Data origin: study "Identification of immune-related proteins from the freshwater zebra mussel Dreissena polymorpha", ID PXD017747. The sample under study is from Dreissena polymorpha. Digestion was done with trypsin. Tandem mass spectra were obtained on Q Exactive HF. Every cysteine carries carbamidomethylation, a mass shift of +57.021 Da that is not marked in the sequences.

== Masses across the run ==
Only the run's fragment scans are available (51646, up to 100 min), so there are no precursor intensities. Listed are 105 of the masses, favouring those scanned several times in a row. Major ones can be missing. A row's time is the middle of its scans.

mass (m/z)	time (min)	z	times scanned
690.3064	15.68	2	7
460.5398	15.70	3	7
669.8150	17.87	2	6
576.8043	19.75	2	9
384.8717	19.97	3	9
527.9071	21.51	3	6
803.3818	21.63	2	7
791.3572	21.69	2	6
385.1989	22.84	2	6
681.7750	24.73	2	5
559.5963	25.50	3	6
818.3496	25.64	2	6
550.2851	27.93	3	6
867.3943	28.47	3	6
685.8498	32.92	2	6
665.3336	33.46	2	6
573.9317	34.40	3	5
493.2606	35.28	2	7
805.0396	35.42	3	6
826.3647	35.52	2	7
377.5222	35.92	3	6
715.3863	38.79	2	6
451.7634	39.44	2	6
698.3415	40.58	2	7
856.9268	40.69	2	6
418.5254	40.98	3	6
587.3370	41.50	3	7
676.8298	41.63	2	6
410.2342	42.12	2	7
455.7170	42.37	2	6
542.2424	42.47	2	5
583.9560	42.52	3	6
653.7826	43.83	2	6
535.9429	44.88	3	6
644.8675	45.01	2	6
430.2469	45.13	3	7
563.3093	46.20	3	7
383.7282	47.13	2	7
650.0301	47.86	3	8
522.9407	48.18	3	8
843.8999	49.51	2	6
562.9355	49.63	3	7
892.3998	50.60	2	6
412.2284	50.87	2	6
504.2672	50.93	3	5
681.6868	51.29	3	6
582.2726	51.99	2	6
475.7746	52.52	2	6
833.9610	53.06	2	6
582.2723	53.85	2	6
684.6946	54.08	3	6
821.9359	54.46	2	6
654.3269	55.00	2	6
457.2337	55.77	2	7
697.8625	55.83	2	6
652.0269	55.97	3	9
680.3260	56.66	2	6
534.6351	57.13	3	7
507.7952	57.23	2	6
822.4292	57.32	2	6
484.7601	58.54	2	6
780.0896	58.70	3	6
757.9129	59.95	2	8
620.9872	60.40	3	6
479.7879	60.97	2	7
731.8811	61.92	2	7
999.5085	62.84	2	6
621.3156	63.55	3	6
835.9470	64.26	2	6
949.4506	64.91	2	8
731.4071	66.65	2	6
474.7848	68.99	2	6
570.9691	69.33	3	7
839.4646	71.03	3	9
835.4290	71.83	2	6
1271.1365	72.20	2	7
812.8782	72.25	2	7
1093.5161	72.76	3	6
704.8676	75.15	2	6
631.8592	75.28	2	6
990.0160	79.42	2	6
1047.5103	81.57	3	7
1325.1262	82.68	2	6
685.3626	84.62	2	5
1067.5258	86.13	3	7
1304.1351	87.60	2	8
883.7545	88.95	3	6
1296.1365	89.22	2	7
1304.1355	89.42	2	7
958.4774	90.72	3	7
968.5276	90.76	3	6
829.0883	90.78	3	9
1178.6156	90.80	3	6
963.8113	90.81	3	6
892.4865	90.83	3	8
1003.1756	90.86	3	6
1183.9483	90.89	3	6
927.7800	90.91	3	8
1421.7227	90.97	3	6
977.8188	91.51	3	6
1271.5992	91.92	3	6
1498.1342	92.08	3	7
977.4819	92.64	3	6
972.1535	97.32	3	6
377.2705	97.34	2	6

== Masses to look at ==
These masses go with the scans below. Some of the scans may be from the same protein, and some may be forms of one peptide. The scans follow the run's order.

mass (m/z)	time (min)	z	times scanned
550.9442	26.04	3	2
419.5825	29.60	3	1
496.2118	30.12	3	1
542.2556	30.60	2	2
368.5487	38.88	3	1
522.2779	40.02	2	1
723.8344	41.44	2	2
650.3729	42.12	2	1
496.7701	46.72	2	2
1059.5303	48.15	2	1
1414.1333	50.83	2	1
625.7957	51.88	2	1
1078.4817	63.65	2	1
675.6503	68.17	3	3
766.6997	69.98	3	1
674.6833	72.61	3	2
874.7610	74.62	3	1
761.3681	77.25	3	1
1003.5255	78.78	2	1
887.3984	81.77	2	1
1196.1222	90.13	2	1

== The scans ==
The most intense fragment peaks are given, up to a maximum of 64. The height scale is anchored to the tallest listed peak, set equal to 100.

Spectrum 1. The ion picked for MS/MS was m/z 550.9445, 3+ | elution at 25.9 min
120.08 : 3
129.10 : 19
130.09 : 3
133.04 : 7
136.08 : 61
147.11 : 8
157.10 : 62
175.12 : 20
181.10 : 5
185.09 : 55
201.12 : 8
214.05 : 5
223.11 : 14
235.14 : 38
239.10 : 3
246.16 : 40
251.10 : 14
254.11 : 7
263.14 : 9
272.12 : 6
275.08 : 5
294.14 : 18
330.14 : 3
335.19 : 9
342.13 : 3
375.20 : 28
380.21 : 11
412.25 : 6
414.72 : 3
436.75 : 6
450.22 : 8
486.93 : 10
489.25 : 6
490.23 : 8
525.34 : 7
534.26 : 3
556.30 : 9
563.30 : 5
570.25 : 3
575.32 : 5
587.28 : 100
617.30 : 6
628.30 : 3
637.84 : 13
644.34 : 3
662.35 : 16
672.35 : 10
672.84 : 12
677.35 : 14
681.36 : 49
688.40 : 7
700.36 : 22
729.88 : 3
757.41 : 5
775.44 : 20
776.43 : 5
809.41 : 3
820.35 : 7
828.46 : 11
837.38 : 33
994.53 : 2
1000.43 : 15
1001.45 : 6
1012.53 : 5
Candidates: no confident match

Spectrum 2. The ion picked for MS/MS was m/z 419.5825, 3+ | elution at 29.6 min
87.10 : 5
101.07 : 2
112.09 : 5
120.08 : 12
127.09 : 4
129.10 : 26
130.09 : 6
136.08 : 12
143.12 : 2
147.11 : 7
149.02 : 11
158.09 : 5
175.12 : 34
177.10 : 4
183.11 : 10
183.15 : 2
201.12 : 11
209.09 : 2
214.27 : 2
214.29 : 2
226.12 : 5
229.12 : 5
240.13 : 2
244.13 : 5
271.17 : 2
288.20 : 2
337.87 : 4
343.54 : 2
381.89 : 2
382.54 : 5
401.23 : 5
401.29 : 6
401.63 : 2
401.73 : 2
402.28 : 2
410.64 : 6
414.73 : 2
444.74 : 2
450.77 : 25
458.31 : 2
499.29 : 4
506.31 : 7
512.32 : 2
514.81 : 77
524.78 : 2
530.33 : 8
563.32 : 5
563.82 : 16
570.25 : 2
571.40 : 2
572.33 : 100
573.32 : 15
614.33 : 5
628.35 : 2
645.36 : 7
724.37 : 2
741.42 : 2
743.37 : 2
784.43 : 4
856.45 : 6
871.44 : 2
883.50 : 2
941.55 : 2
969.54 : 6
Candidates:
#1 LDKVRDELIR: 0.99
Source protein: Coactosin-like protein (DPMN_170267, A0A9D4DYX7)
Matched peaks: Imm-R-NH3 at 112.09, y1-NH3 at 158.09, y1 at 175.12, a2 at 201.12, b2 at 229.12, int(DK) at 244.13, y2-NH3 at 271.17, y2 at 288.20, y8+++ at 343.54, y9+++ at 381.89, y3 at 401.29, y7++ at 450.77, y8-NH3++ at 506.31, y4-H2O at 512.32, y8++ at 514.81, y4 at 530.33, y9-H2O++ at 563.32, y9-NH3++ at 563.82, y9++ at 572.33, y5 at 645.36, y6-NH3 at 784.43, b7 at 856.45, y7-NH3 at 883.50, a8 at 941.55, b8 at 969.54

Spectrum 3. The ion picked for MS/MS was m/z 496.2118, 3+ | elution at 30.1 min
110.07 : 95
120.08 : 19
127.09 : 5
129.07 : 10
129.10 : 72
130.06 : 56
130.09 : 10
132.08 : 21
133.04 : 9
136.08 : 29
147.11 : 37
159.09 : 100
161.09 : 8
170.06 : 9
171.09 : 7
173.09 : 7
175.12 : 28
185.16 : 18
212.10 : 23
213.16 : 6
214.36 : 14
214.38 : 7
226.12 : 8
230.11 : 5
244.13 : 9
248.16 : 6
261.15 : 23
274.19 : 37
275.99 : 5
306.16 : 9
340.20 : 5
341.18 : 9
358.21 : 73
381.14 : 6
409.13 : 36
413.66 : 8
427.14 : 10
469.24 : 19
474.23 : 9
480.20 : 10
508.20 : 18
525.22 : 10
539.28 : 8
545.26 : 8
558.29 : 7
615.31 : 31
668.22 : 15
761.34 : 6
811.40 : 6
Candidates:
#1 ECHVCWGAEPNK: 0.99
Source protein: Uncharacterized protein (DPMN_017991, A0A9D4NHY1)
Matched peaks: Imm-H at 110.07, int(GA) at 129.07, y1-H2O at 129.10, y1-NH3 at 130.09, Imm-C(cam) at 133.04, y1 at 147.11, Imm-W at 159.09, int(PN) at 212.10, y4++ at 244.13, y2 at 261.15, y3-H2O at 340.20, y3-NH3 at 341.18, y3 at 358.21, b3-H2O at 409.13, b3 at 427.14, y4-H2O at 469.24, b4-H2O at 508.20, y5 at 558.29, y6 at 615.31

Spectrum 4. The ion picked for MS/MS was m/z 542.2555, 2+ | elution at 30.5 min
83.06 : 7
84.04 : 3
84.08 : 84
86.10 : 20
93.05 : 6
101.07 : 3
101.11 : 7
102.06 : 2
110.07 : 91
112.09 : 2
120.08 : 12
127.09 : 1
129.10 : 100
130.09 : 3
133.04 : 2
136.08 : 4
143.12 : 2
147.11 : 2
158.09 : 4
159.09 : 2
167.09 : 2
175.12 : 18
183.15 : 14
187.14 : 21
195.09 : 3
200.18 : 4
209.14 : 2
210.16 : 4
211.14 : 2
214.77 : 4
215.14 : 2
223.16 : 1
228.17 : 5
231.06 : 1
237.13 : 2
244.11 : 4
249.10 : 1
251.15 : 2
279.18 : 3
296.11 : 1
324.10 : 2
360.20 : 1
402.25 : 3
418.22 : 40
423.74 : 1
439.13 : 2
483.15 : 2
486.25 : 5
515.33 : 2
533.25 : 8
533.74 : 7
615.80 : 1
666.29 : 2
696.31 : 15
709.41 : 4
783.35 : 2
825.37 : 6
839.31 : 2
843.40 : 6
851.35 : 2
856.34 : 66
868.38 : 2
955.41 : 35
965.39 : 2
Candidates:
#1 KVCYDGWR: 0.99
Source protein: Short-chain collagen C4 (DPMN_024281, A0A9D4LP99)
Matched peaks: Imm-K-NH3 at 84.08, a1 at 101.11, Imm-R-NH3 at 112.09, Imm-C(cam) at 133.04, Imm-Y at 136.08, y1-NH3 at 158.09, Imm-W at 159.09, y1 at 175.12, a2 at 200.18, b2-H2O at 210.16, b2-NH3 at 211.14, b2 at 228.17, a3 at 360.20, y3 at 418.22, int(CYD) at 439.13, y4 at 533.25, prec-NH3++ at 533.74, b5 at 666.29, y5 at 696.31, y6-NH3 at 839.31, y6 at 856.34, y7 at 955.41

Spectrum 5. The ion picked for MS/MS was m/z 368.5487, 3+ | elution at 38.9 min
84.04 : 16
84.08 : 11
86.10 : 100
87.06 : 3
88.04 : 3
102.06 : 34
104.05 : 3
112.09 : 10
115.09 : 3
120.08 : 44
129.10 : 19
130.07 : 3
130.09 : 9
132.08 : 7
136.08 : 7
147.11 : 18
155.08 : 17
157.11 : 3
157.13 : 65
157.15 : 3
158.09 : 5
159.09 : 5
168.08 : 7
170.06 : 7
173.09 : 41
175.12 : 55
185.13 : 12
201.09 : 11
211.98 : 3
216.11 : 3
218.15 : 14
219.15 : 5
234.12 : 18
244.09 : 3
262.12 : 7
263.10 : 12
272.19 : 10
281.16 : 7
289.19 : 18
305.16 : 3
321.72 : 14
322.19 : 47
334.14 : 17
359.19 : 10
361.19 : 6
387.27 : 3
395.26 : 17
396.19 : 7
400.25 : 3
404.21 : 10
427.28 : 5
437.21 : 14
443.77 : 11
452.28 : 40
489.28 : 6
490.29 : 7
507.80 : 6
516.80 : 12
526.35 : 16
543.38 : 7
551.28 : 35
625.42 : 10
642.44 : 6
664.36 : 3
Candidates:
#1 AENFVVLRR: 0.99
Source protein: Actin-related protein 2/3 complex subunit 4 (DPMN_120424, A0A9D4GJS2)
Matched peaks: Imm-E-H2O at 84.04, Imm-L/I at 86.10, Imm-N at 87.06, Imm-E at 102.06, Imm-R-NH3 at 112.09, Imm-F at 120.08, y1-NH3 at 158.09, a2 at 173.09, y1 at 175.12, b2 at 201.09, int(NF-CO) at 234.12, int(EN) at 244.09, int(NF) at 262.12, y4++ at 272.19, y5++ at 321.72, int(NFV) at 361.19, y6++ at 395.26, y3-NH3 at 427.28, y7-NH3++ at 443.77, y7++ at 452.28, y8-H2O++ at 507.80, y8++ at 516.80, y4-NH3 at 526.35, y4 at 543.38, y5-NH3 at 625.42, y5 at 642.44

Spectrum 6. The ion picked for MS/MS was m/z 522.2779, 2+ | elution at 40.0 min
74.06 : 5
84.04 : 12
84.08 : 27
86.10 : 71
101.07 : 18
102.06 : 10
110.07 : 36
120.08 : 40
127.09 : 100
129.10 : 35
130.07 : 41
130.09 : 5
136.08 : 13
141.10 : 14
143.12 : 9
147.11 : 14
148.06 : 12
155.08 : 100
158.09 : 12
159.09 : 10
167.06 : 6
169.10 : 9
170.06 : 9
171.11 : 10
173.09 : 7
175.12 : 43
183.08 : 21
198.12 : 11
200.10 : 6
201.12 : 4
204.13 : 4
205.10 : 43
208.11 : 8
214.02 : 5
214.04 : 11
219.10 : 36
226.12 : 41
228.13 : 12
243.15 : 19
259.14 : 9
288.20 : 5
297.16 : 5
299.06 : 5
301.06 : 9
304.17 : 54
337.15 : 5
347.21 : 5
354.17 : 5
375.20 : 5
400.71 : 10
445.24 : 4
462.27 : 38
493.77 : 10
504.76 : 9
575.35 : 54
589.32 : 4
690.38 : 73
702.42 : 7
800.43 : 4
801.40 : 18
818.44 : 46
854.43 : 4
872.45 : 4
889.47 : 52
Candidates:
#1 GPAQDISSLR: 0.99
Source protein: Uncharacterized protein (DPMN_177025, A0A9D4EAY8)
Matched peaks: Imm-Q-NH3 at 84.04, Imm-L/I at 86.10, Imm-Q at 101.07, a2 at 127.09, int(PA-CO) at 141.10, b2 at 155.08, y1-NH3 at 158.09, int(PA) at 169.10, y1 at 175.12, a3 at 198.12, int(AQ) at 200.10, int(IS) at 201.12, b3-H2O at 208.11, b3 at 226.12, y2 at 288.20, int(PAQ) at 297.16, b4-NH3 at 337.15, b4 at 354.17, y7-H2O++ at 400.71, y8++ at 445.24, y4 at 462.27, y9++ at 493.77, y5 at 575.35, y6 at 690.38, y7-H2O at 800.43, y7 at 818.44, y8-NH3 at 872.45, y8 at 889.47

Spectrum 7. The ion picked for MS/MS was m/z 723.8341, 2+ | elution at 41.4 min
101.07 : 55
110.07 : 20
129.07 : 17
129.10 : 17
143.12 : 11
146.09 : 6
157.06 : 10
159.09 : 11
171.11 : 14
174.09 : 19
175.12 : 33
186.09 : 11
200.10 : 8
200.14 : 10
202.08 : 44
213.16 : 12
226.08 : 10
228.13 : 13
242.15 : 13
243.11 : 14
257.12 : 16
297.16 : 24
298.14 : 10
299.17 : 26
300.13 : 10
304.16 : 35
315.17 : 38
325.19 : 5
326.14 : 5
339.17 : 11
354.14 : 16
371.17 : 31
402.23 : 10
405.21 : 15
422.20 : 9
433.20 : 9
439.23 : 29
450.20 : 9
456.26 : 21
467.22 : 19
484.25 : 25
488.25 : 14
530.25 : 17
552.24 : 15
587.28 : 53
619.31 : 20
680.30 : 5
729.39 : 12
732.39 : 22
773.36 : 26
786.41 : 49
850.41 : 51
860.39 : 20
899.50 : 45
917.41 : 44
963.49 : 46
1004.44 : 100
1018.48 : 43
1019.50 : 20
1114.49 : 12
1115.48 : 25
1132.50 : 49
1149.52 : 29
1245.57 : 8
Candidates:
#1 NSLQSGSWGPEER: 0.99
Source protein: Galectin (DPMN_127219, A0A9D4H1M0)
Matched peaks: Imm-Q at 101.07, Imm-W at 159.09, a2 at 174.09, y1 at 175.12, b2 at 202.08, int(LQ) at 242.15, b3-H2O at 297.16, b3-NH3 at 298.14, y2 at 304.16, b3 at 315.17, y3 at 433.20, y8-H2O++ at 450.20, b5 at 530.25, b6 at 587.28, y6 at 773.36, b8 at 860.39, b9 at 917.41, y9 at 1004.44, y10-H2O at 1114.49, y10-NH3 at 1115.48, y10 at 1132.50, y11 at 1245.57
Likely also present: VAQMGNDLSVEER (2+), giving b2 at 171.11, b3 at 299.17, y5 at 619.31, y6 at 732.39, y9 at 1018.48, y10 at 1149.52

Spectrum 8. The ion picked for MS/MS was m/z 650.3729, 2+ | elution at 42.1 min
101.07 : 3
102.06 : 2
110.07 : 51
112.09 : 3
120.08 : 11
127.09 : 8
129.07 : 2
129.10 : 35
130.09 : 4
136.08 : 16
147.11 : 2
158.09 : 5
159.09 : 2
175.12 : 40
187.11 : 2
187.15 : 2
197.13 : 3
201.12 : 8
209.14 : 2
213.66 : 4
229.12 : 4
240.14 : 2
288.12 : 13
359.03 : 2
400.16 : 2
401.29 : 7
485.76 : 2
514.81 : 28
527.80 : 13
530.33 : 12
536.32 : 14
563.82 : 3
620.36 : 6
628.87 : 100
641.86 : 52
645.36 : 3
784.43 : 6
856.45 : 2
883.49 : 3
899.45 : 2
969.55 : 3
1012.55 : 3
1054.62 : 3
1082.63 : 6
Compared with scan 2, the neutral mass is about 43.01 Da heavier. Recurring here: that scan's b2, y1, y3, y4 and y5. Shifted by that mass, divided by the ion's charge: that scan's b7 to 899.45, b8 to 1012.55, y8++ to 536.32.
Candidates:
#1 LDK(+43.01)VRDELIR: 0.70
#2 (+43.01)-LDKVRDELIR: 0.15
Same sequence; the site is what is uncertain.
Source protein: Coactosin-like protein (DPMN_170267, A0A9D4DYX7)
Matched peaks (best match): Imm-E at 102.06, Imm-R-NH3 at 112.09, y1-NH3 at 158.09, y1 at 175.12, a2 at 201.12, b2 at 229.12, y3 at 401.29, y8-NH3++ at 527.80, y4 at 530.33, y8++ at 536.32, prec-NH3++ at 641.86, y5 at 645.36, y6-NH3 at 784.43, y7-NH3 at 883.49, b7 at 899.45, b8 at 1012.55

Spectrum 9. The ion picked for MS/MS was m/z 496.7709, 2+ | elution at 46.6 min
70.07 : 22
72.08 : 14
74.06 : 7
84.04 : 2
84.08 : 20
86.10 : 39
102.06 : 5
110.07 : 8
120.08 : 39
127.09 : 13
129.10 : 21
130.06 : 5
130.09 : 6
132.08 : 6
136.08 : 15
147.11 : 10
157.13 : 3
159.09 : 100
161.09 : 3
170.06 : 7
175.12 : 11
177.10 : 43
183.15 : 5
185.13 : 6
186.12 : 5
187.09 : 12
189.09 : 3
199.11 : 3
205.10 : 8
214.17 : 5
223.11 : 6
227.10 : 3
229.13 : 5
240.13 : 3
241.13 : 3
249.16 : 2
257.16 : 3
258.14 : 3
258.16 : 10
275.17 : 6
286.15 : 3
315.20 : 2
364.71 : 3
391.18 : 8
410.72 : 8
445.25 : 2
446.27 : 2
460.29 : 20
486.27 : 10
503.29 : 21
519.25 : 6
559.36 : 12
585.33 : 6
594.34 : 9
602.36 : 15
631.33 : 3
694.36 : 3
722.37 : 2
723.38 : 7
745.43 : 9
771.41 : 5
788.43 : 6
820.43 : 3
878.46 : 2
Candidates: not identified

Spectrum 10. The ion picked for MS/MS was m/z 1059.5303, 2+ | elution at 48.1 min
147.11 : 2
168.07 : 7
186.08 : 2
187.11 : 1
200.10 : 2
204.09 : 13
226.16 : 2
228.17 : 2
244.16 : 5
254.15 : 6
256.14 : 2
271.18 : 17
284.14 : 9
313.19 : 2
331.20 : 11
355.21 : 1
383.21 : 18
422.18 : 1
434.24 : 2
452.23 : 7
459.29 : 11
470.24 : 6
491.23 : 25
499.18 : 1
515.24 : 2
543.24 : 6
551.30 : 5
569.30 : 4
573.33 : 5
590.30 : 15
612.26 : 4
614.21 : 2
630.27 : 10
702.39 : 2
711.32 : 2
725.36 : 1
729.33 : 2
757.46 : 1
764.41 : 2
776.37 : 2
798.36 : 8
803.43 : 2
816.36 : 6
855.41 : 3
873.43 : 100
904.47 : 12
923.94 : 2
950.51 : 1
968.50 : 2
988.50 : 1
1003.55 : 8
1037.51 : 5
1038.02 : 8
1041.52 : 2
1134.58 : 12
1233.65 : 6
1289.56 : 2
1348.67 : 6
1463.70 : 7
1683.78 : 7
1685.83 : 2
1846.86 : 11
Candidates:
#1 RNSVAGDKGDGSVPWVCSPK isolated at M+2: 0.85
Source protein: Uncharacterized protein (DPMN_017991, A0A9D4NHY1)
Matched peaks: y1 at 147.11, y2-H2O at 226.16, y2 at 244.16, y3-H2O at 313.19, y3 at 331.20, int(VPW) at 383.21, int(SVPW) at 470.24, y4 at 491.23, int(PWVC) at 543.24, y5 at 590.30, int(PWVCS) at 630.27, y6 at 776.37, y7-H2O at 855.41, y7 at 873.43, y9-H2O at 1041.52

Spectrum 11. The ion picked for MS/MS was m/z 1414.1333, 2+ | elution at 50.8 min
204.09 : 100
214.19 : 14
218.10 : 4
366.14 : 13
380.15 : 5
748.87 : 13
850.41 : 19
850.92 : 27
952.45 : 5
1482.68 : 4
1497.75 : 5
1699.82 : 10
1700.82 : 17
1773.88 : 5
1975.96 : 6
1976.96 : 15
Candidates: unassigned

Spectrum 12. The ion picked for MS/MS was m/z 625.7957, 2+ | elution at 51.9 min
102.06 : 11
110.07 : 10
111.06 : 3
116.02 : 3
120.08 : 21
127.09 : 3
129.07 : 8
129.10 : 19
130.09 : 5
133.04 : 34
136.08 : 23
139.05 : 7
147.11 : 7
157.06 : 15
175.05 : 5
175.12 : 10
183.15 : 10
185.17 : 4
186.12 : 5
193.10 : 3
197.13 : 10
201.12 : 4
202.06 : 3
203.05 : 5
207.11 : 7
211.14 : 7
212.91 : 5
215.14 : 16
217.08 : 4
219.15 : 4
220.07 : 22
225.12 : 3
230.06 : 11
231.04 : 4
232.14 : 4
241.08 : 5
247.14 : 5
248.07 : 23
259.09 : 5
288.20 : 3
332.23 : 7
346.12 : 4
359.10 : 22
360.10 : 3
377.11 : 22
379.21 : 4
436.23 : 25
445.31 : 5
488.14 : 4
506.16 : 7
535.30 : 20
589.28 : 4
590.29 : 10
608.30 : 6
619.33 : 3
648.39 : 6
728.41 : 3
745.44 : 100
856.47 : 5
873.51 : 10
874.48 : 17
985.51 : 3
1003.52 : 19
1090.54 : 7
Candidates:
#1 CSEEPIVGFGR: 0.99
Source protein: Uncharacterized protein (DPMN_177025, A0A9D4EAY8)
Matched peaks: Imm-E at 102.06, Imm-F at 120.08, a1 at 133.04, y1 at 175.12, int(PI-CO) at 183.15, int(PI) at 211.14, int(SE) at 217.08, a2 at 220.07, b2-H2O at 230.06, y2 at 232.14, int(EE-H2O) at 241.08, b2 at 248.07, int(EE) at 259.09, int(SEE) at 346.12, b3-H2O at 359.10, b3 at 377.11, y3 at 379.21, y4 at 436.23, b4-H2O at 488.14, b4 at 506.16, y5 at 535.30, y6 at 648.39, y7-NH3 at 728.41, y7 at 745.44, y8-H2O at 856.47, y8 at 874.48, y9-H2O at 985.51, y9 at 1003.52, y10 at 1090.54

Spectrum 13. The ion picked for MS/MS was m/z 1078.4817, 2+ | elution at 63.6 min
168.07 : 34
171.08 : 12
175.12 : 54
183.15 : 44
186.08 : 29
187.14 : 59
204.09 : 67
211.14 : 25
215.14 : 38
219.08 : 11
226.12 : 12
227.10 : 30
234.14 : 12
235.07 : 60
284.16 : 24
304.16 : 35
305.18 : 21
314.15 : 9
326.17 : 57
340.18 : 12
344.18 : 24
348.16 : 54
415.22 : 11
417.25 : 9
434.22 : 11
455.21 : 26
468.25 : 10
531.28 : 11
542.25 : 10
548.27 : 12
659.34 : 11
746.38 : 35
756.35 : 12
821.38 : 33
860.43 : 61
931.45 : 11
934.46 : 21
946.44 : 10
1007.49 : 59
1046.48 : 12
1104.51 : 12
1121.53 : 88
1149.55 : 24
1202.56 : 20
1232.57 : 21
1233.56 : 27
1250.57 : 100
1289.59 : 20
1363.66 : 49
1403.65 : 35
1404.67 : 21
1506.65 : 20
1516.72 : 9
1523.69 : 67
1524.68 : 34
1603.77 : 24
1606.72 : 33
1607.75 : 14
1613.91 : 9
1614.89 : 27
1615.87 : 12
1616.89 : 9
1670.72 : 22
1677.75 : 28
Candidates:
#1 TLEAAM(+15.99)CLENFNSQNIER: 0.90
Source protein: Actin-related protein 2/3 complex subunit 4 (DPMN_120424, A0A9D4GJS2)
Matched peaks: y1 at 175.12, a2 at 187.14, b2 at 215.14, int(AM(+15.99)) at 219.08, y2 at 304.16, b3-H2O at 326.17, b3 at 344.18, b4 at 415.22, y3 at 417.25, b5-H2O at 468.25, y4 at 531.28, y5 at 659.34, y6 at 746.38, y7 at 860.43, y8 at 1007.49, y9-NH3 at 1104.51, y9 at 1121.53, y10-H2O at 1232.57, y10-NH3 at 1233.56, y10 at 1250.57, y11 at 1363.66, y12-NH3 at 1506.65, y12 at 1523.69, y13-CH4SO at 1606.72, y13 at 1670.72

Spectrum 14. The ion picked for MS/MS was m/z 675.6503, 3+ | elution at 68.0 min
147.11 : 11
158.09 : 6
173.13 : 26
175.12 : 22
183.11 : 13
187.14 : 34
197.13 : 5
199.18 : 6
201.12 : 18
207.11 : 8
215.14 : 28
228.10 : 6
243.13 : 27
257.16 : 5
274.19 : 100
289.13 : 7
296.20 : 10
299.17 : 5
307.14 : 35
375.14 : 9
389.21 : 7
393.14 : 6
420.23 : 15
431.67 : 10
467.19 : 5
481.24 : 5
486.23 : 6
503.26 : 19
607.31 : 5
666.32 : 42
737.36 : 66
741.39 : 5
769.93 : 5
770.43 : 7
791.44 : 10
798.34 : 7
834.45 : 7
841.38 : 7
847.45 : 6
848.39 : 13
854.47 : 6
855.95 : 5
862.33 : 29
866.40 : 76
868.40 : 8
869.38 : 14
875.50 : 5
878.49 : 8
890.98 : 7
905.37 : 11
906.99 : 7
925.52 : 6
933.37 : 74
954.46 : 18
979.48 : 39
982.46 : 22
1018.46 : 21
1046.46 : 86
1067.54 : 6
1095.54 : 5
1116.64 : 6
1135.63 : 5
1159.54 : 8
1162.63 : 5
Candidates:
#1 (+42.01)-ANM(+15.99)TDRDAIIEAYNDVR: 0.99
Source protein: Coactosin-like protein (DPMN_170267, A0A9D4DYX7)
Matched peaks: y1-NH3 at 158.09, y1 at 175.12, int(IE-CO) at 215.14, b2 at 228.10, int(IE) at 243.13, y2-NH3 at 257.16, y2 at 274.19, y3 at 389.21, int(YND) at 393.14, b7++ at 431.67, b8++ at 467.19, y8-H2O++ at 481.24, y4-NH3 at 486.23, y4 at 503.26, y5 at 666.32, y6 at 737.36, b7-CH4SO at 798.34, y7-H2O at 848.39, b7 at 862.33, y7 at 866.40, b8-CH4SO at 869.38, b8 at 933.37, y8 at 979.48, b9-CH4SO at 982.46, a9 at 1018.46, b9 at 1046.46, b10-CH4SO at 1095.54, b10 at 1159.54

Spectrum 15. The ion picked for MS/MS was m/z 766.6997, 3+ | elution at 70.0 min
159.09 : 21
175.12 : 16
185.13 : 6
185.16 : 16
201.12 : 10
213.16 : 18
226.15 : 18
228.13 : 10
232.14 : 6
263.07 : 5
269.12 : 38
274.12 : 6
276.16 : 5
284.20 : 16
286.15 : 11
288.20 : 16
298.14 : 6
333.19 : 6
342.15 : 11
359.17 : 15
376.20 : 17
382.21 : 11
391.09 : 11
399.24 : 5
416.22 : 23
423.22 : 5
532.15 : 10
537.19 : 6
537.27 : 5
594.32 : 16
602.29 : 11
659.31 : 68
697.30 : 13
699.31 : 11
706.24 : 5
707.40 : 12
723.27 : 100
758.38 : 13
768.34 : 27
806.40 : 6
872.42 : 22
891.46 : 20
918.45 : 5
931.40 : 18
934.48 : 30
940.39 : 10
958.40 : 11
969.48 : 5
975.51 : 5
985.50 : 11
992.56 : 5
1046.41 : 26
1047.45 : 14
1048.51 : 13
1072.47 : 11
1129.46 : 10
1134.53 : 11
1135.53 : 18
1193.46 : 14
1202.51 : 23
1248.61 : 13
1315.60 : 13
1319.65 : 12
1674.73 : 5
Candidates:
#1 (-17.03)-QKLRSPVEALM(+15.99)DYACNFEK: 0.90
Source protein: Netrin module non-TIMP type domain-containing protein (DPMN_128573, A0A9D4H470)
Matched peaks: y2 at 276.16, y3 at 423.22, y4 at 537.27, y5 at 697.30, y6 at 768.34, b15-H2O++ at 872.42, y7 at 931.40, b9-NH3 at 975.51, b9 at 992.56, y8 at 1046.41, y9-CH4SO at 1129.46, y9 at 1193.46

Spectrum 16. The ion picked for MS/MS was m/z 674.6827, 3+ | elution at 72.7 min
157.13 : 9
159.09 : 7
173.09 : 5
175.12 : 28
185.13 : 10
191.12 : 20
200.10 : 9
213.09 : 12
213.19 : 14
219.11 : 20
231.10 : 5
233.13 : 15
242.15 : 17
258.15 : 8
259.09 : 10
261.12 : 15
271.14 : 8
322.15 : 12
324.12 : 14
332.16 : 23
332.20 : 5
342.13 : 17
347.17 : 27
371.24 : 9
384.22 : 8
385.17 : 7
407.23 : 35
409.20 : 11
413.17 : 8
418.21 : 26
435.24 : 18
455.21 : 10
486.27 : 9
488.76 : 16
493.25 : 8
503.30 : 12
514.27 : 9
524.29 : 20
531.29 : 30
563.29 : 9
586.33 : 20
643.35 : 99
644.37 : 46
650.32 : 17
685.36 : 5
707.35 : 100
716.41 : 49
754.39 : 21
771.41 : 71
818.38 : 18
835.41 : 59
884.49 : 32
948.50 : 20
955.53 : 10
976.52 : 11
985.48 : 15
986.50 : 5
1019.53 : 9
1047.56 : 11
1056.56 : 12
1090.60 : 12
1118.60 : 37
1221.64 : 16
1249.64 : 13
Candidates:
#1 FAQALIEETALQGSQLM(+15.99)R: 0.99
Source protein: Netrin module non-TIMP type domain-containing protein (DPMN_128573, A0A9D4H470)
Matched peaks: int(AL-CO) at 157.13, int(TA) at 173.09, y1 at 175.12, int(AL) at 185.13, a2 at 191.12, int(AQ) at 200.10, int(ET-H2O) at 213.09, b2 at 219.11, int(ET) at 231.10, int(LQ) at 242.15, y2-CH4SO at 258.15, int(EE) at 259.09, int(AQA) at 271.14, y2 at 322.15, b3 at 347.17, y3-CH4SO at 371.24, int(AQAL) at 384.22, y7-H2O++ at 409.20, b4 at 418.21, y3 at 435.24, a5 at 503.30, b5-NH3 at 514.27, b5 at 531.29, y4 at 563.29, y5-CH4SO at 586.33, y6-CH4SO at 643.35, y5 at 650.32, y6 at 707.35, y7-CH4SO at 771.41, y7-NH3 at 818.38, y7 at 835.41, y8-CH4SO at 884.49, y8 at 948.50, y9-CH4SO at 955.53, y9 at 1019.53

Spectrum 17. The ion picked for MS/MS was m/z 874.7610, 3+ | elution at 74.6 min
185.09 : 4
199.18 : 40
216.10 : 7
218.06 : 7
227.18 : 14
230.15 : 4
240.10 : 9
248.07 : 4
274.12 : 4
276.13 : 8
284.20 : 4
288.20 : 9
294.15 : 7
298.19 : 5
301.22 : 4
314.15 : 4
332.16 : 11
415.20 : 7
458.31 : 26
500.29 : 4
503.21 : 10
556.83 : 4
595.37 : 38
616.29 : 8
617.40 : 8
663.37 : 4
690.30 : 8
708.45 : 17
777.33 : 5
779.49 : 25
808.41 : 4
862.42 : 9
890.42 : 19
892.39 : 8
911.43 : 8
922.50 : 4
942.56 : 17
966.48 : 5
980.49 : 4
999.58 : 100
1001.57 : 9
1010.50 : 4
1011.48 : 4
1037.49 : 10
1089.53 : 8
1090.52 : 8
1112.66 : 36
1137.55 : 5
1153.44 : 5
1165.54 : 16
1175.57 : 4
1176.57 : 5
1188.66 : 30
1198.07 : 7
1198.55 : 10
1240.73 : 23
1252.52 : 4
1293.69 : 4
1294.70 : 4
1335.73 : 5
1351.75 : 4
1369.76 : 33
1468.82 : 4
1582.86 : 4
Candidates:
#1 ILGCSCSTCNVEQIGYAIHGIIR isolated at M+1: 0.99
Source protein: Uncharacterized protein (DPMN_177025, A0A9D4EAY8)
Matched peaks: a2 at 199.18, int(GC) at 218.06, b2 at 227.18, int(CS) at 248.07, b3 at 284.20, y2 at 288.20, y5++ at 298.19, y4 at 458.31, y9++ at 500.29, y10++ at 556.83, y5 at 595.37, y6 at 708.45, y7 at 779.49, y16++ at 922.50, y8 at 942.56, y9 at 999.58, y18-NH3++ at 1037.49, y19++ at 1089.53, y10 at 1112.66, b10 at 1153.44, y21++ at 1198.07, y11 at 1240.73, b11 at 1252.52, y12-H2O at 1351.75, y12 at 1369.76, y13 at 1468.82, y14 at 1582.86

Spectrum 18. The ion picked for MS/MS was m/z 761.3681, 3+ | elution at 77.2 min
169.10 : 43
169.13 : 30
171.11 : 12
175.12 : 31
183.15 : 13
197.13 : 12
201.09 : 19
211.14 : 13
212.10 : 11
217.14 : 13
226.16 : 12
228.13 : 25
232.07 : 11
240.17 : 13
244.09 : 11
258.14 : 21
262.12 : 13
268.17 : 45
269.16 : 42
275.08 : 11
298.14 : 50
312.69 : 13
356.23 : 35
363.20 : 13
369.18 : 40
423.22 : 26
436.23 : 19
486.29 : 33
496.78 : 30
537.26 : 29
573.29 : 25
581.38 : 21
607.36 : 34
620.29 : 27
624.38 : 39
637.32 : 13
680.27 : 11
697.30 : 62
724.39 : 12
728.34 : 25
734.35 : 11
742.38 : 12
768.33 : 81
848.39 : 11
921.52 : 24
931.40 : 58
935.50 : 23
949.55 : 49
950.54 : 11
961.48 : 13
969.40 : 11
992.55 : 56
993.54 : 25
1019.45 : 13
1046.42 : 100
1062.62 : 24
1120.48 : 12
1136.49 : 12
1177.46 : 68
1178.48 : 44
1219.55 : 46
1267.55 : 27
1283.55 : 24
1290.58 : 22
Against scan 15, this peptide measures about 15.99 Da lighter. Shared peaks include scan 15's b9, y3, y4, y5, y6, y7 and y8. Moved by the same mass: scan 15's y9 to 1177.46.
Candidates:
#1 (-17.03)-QKLRSPVEALMDYACNFEK: 0.99
Source protein: Netrin module non-TIMP type domain-containing protein (DPMN_128573, A0A9D4H470)
Matched peaks: y2-H2O at 258.14, y3 at 423.22, b9++ at 496.78, y4 at 537.26, y5-NH3 at 680.27, y5 at 697.30, y6 at 768.33, b8 at 921.52, y7 at 931.40, b9 at 992.55, y8 at 1046.42, y9 at 1177.46

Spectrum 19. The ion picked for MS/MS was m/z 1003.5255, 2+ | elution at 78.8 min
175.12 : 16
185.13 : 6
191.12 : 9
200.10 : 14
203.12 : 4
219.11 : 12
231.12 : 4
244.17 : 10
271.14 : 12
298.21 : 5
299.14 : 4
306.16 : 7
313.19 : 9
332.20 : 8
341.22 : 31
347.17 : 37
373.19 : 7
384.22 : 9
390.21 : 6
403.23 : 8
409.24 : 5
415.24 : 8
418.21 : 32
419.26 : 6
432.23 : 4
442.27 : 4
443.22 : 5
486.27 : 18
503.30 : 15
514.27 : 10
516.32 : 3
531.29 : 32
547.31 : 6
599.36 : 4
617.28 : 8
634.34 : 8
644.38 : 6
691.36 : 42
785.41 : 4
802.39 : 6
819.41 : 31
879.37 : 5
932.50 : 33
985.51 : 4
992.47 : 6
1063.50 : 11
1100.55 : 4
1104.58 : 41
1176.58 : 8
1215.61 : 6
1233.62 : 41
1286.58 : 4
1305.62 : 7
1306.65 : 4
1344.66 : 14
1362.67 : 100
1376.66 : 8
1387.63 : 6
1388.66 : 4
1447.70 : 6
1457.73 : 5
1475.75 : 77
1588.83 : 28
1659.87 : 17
Relative to scan 16, the neutral mass is about 15.99 Da lighter. Recurring here: scan 16's b2, b3, b4, b5 and y1. Shifted by that mass: that scan's y2 to 306.16, y5 to 634.34, y6 to 691.36, y7 to 819.41, y8 to 932.50.
Candidates:
#1 FAQALIEETALQGSQLMR: 0.99
Source protein: Netrin module non-TIMP type domain-containing protein (DPMN_128573, A0A9D4H470)
Matched peaks: y1 at 175.12, int(AL) at 185.13, a2 at 191.12, int(AQ) at 200.10, b2 at 219.11, int(AQA) at 271.14, int(ALI) at 298.21, y2 at 306.16, int(QAL) at 313.19, b3 at 347.17, int(QLM) at 373.19, int(AQAL) at 384.22, a4 at 390.21, b4 at 418.21, a5 at 503.30, b5-NH3 at 514.27, b5 at 531.29, y5 at 634.34, b6 at 644.38, y6 at 691.36, y7-NH3 at 802.39, y7 at 819.41, y8 at 932.50, b9-H2O at 985.51, y10 at 1104.58, y11-H2O at 1215.61, y11 at 1233.62, y12-H2O at 1344.66, y12 at 1362.67, y13-H2O at 1457.73, y13 at 1475.75, y14 at 1588.83, y15 at 1659.87
Likely also present: MVVTGAAAEIALFDACNPR (2+), giving b2 at 231.12, y5 at 617.28, y7 at 879.37, y8 at 992.47, y9 at 1063.50, y10 at 1176.58, y11 at 1305.62, y12 at 1376.66, y13 at 1447.70

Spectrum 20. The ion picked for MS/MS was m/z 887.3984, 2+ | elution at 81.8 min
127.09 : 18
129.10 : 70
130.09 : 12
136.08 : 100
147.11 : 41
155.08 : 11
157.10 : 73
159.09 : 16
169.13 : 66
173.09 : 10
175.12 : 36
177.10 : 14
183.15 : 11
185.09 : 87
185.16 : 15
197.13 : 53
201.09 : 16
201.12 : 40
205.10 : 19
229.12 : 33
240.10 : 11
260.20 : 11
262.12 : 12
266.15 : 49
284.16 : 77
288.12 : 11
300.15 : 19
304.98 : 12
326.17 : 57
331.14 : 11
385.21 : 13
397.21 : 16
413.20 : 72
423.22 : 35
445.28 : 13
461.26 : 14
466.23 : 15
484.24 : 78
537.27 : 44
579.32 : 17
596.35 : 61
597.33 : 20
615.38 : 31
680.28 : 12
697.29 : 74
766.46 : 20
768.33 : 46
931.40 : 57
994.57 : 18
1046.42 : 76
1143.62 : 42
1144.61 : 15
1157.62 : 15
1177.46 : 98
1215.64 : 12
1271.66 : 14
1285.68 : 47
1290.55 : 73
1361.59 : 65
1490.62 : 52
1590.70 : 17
Against scan 18, this peptide measures about 508.30 Da lighter. Recurring here: scan 18's y3, y4, y5, y6, y7, y8 and y9. Shifted by that mass: that scan's b9 to 484.24 (b5 here).
Candidates:
#1 SPVEALMDYACNFEK: 0.99
Source protein: Netrin module non-TIMP type domain-containing protein (DPMN_128573, A0A9D4H470)
Matched peaks: y1-H2O at 129.10, y1-NH3 at 130.09, Imm-Y at 136.08, y1 at 147.11, a2 at 157.10, int(PV-CO) at 169.13, int(EA-CO) at 173.09, b2 at 185.09, int(PV) at 197.13, int(EA) at 201.09, int(VE-CO) at 201.12, int(VE) at 229.12, int(NF) at 262.12, b3-H2O at 266.15, b3 at 284.16, int(VEA) at 300.15, int(PVE) at 326.17, a4 at 385.21, int(PVEA) at 397.21, b4 at 413.20, y3 at 423.22, b5-H2O at 466.23, b5 at 484.24, y4 at 537.27, b6-H2O at 579.32, b6 at 597.33, y5-NH3 at 680.28, y5 at 697.29, y6 at 768.33, y7 at 931.40, y8 at 1046.42, y9 at 1177.46, y10 at 1290.55, y11 at 1361.59, y12 at 1490.62

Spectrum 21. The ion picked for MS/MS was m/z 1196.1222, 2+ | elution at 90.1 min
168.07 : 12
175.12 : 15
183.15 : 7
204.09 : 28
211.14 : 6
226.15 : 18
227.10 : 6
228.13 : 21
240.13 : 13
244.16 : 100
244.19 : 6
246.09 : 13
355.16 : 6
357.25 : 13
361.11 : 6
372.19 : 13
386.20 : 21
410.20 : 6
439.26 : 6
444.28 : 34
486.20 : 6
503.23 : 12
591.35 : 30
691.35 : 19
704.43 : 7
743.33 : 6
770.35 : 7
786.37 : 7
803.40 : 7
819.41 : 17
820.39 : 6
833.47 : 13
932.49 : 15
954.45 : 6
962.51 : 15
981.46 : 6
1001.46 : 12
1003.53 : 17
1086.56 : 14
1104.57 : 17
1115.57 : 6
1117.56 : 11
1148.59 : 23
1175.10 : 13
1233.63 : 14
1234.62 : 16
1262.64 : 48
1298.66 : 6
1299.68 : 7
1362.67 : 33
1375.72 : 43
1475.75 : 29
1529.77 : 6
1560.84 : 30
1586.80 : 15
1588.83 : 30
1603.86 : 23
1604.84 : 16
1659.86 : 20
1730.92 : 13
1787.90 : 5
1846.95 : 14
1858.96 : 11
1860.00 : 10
Relative to scan 19, this peptide measures about 385.19 Da heavier. Recurring here: scan 19's y7, y8, y10, y11, y12, y13, y14 and y15. Moved by the same mass: scan 19's b4 to 803.40 (b7 here).
Candidates:
#1 DVK(+43.01)FAQALIEETALQGSQLMR: 0.85
Source protein: Netrin module non-TIMP type domain-containing protein (DPMN_128573, A0A9D4H470)
Matched peaks: y1 at 175.12, b3 at 386.20, y6 at 691.35, b7-NH3 at 786.37, b7 at 803.40, y7 at 819.41, y8 at 932.49, y9 at 1003.53, y10-H2O at 1086.56, y10 at 1104.57, y11 at 1233.63, y11 iso1 at 1234.62, y12 at 1362.67, y13 at 1475.75, y14 at 1588.83, y15 at 1659.86, y16 at 1787.90, y17 at 1858.96

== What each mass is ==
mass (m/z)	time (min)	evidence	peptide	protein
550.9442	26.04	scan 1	unknown	-
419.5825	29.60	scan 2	LDKVRDELIR	Coactosin-like protein (A0A9D4DYX7)
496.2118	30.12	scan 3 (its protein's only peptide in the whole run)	ECHVCWGAEPNK	Uncharacterized protein (A0A9D4NHY1) (rests on one peptide)
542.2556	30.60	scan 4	KVCYDGWR	Short-chain collagen C4 (A0A9D4LP99)
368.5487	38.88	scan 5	AENFVVLRR	Actin-related protein 2/3 complex subunit 4 (A0A9D4GJS2)
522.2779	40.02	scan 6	GPAQDISSLR	Uncharacterized protein (A0A9D4EAY8)
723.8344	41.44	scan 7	NSLQSGSWGPEER	Galectin (A0A9D4H1M0)
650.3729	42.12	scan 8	LDK(+43.01)VRDELIR (site uncertain)	Coactosin-like protein (A0A9D4DYX7)
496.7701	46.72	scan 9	unknown	-
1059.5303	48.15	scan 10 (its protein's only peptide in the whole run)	RNSVAGDKGDGSVPWVCSPK isolated at M+2	Uncharacterized protein (A0A9D4NHY1) (rests on one peptide)
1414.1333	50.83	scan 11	unknown	-
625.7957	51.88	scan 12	CSEEPIVGFGR	Uncharacterized protein (A0A9D4EAY8)
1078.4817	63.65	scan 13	TLEAAM(+15.99)CLENFNSQNIER	Actin-related protein 2/3 complex subunit 4 (A0A9D4GJS2)
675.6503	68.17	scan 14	(+42.01)-ANM(+15.99)TDRDAIIEAYNDVR	Coactosin-like protein (A0A9D4DYX7)
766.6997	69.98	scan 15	(-17.03)-QKLRSPVEALM(+15.99)DYACNFEK	Netrin module non-TIMP type domain-containing protein (A0A9D4H470)
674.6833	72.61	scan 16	FAQALIEETALQGSQLM(+15.99)R	Netrin module non-TIMP type domain-containing protein (A0A9D4H470)
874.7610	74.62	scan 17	ILGCSCSTCNVEQIGYAIHGIIR isolated at M+1	Uncharacterized protein (A0A9D4EAY8)
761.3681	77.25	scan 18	(-17.03)-QKLRSPVEALMDYACNFEK	Netrin module non-TIMP type domain-containing protein (A0A9D4H470)
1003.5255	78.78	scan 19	FAQALIEETALQGSQLMR	Netrin module non-TIMP type domain-containing protein (A0A9D4H470)
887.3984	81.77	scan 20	SPVEALMDYACNFEK	Netrin module non-TIMP type domain-containing protein (A0A9D4H470)
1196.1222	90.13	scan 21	DVK(+43.01)FAQALIEETALQGSQLMR	Netrin module non-TIMP type domain-containing protein (A0A9D4H470)

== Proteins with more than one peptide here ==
- Scans 2, 8 and 14: 2 peptides of Coactosin-like protein (DPMN_170267, A0A9D4DYX7). These scans cover residues 2-18 and 123-132 of its 143 residues.
- Scans 3 and 10: 2 peptides of Uncharacterized protein (DPMN_017991, A0A9D4NHY1). These scans cover residues 45-76 of its 179 residues.
- Scans 5 and 13: 2 peptides of Actin-related protein 2/3 complex subunit 4 (DPMN_120424, A0A9D4GJS2). These scans cover residues 15-32 and 98-106 of its 168 residues.
- Scans 6, 12 and 17: 3 peptides of Uncharacterized protein (DPMN_177025, A0A9D4EAY8). These scans cover residues 33-65 and 75-85 of its 138 residues.
- Scans 15, 16, 18, 19, 20 and 21: 4 peptides of Netrin module non-TIMP type domain-containing protein (DPMN_128573, A0A9D4H470). These scans cover residues 25-43 and 62-82 of its 163 residues.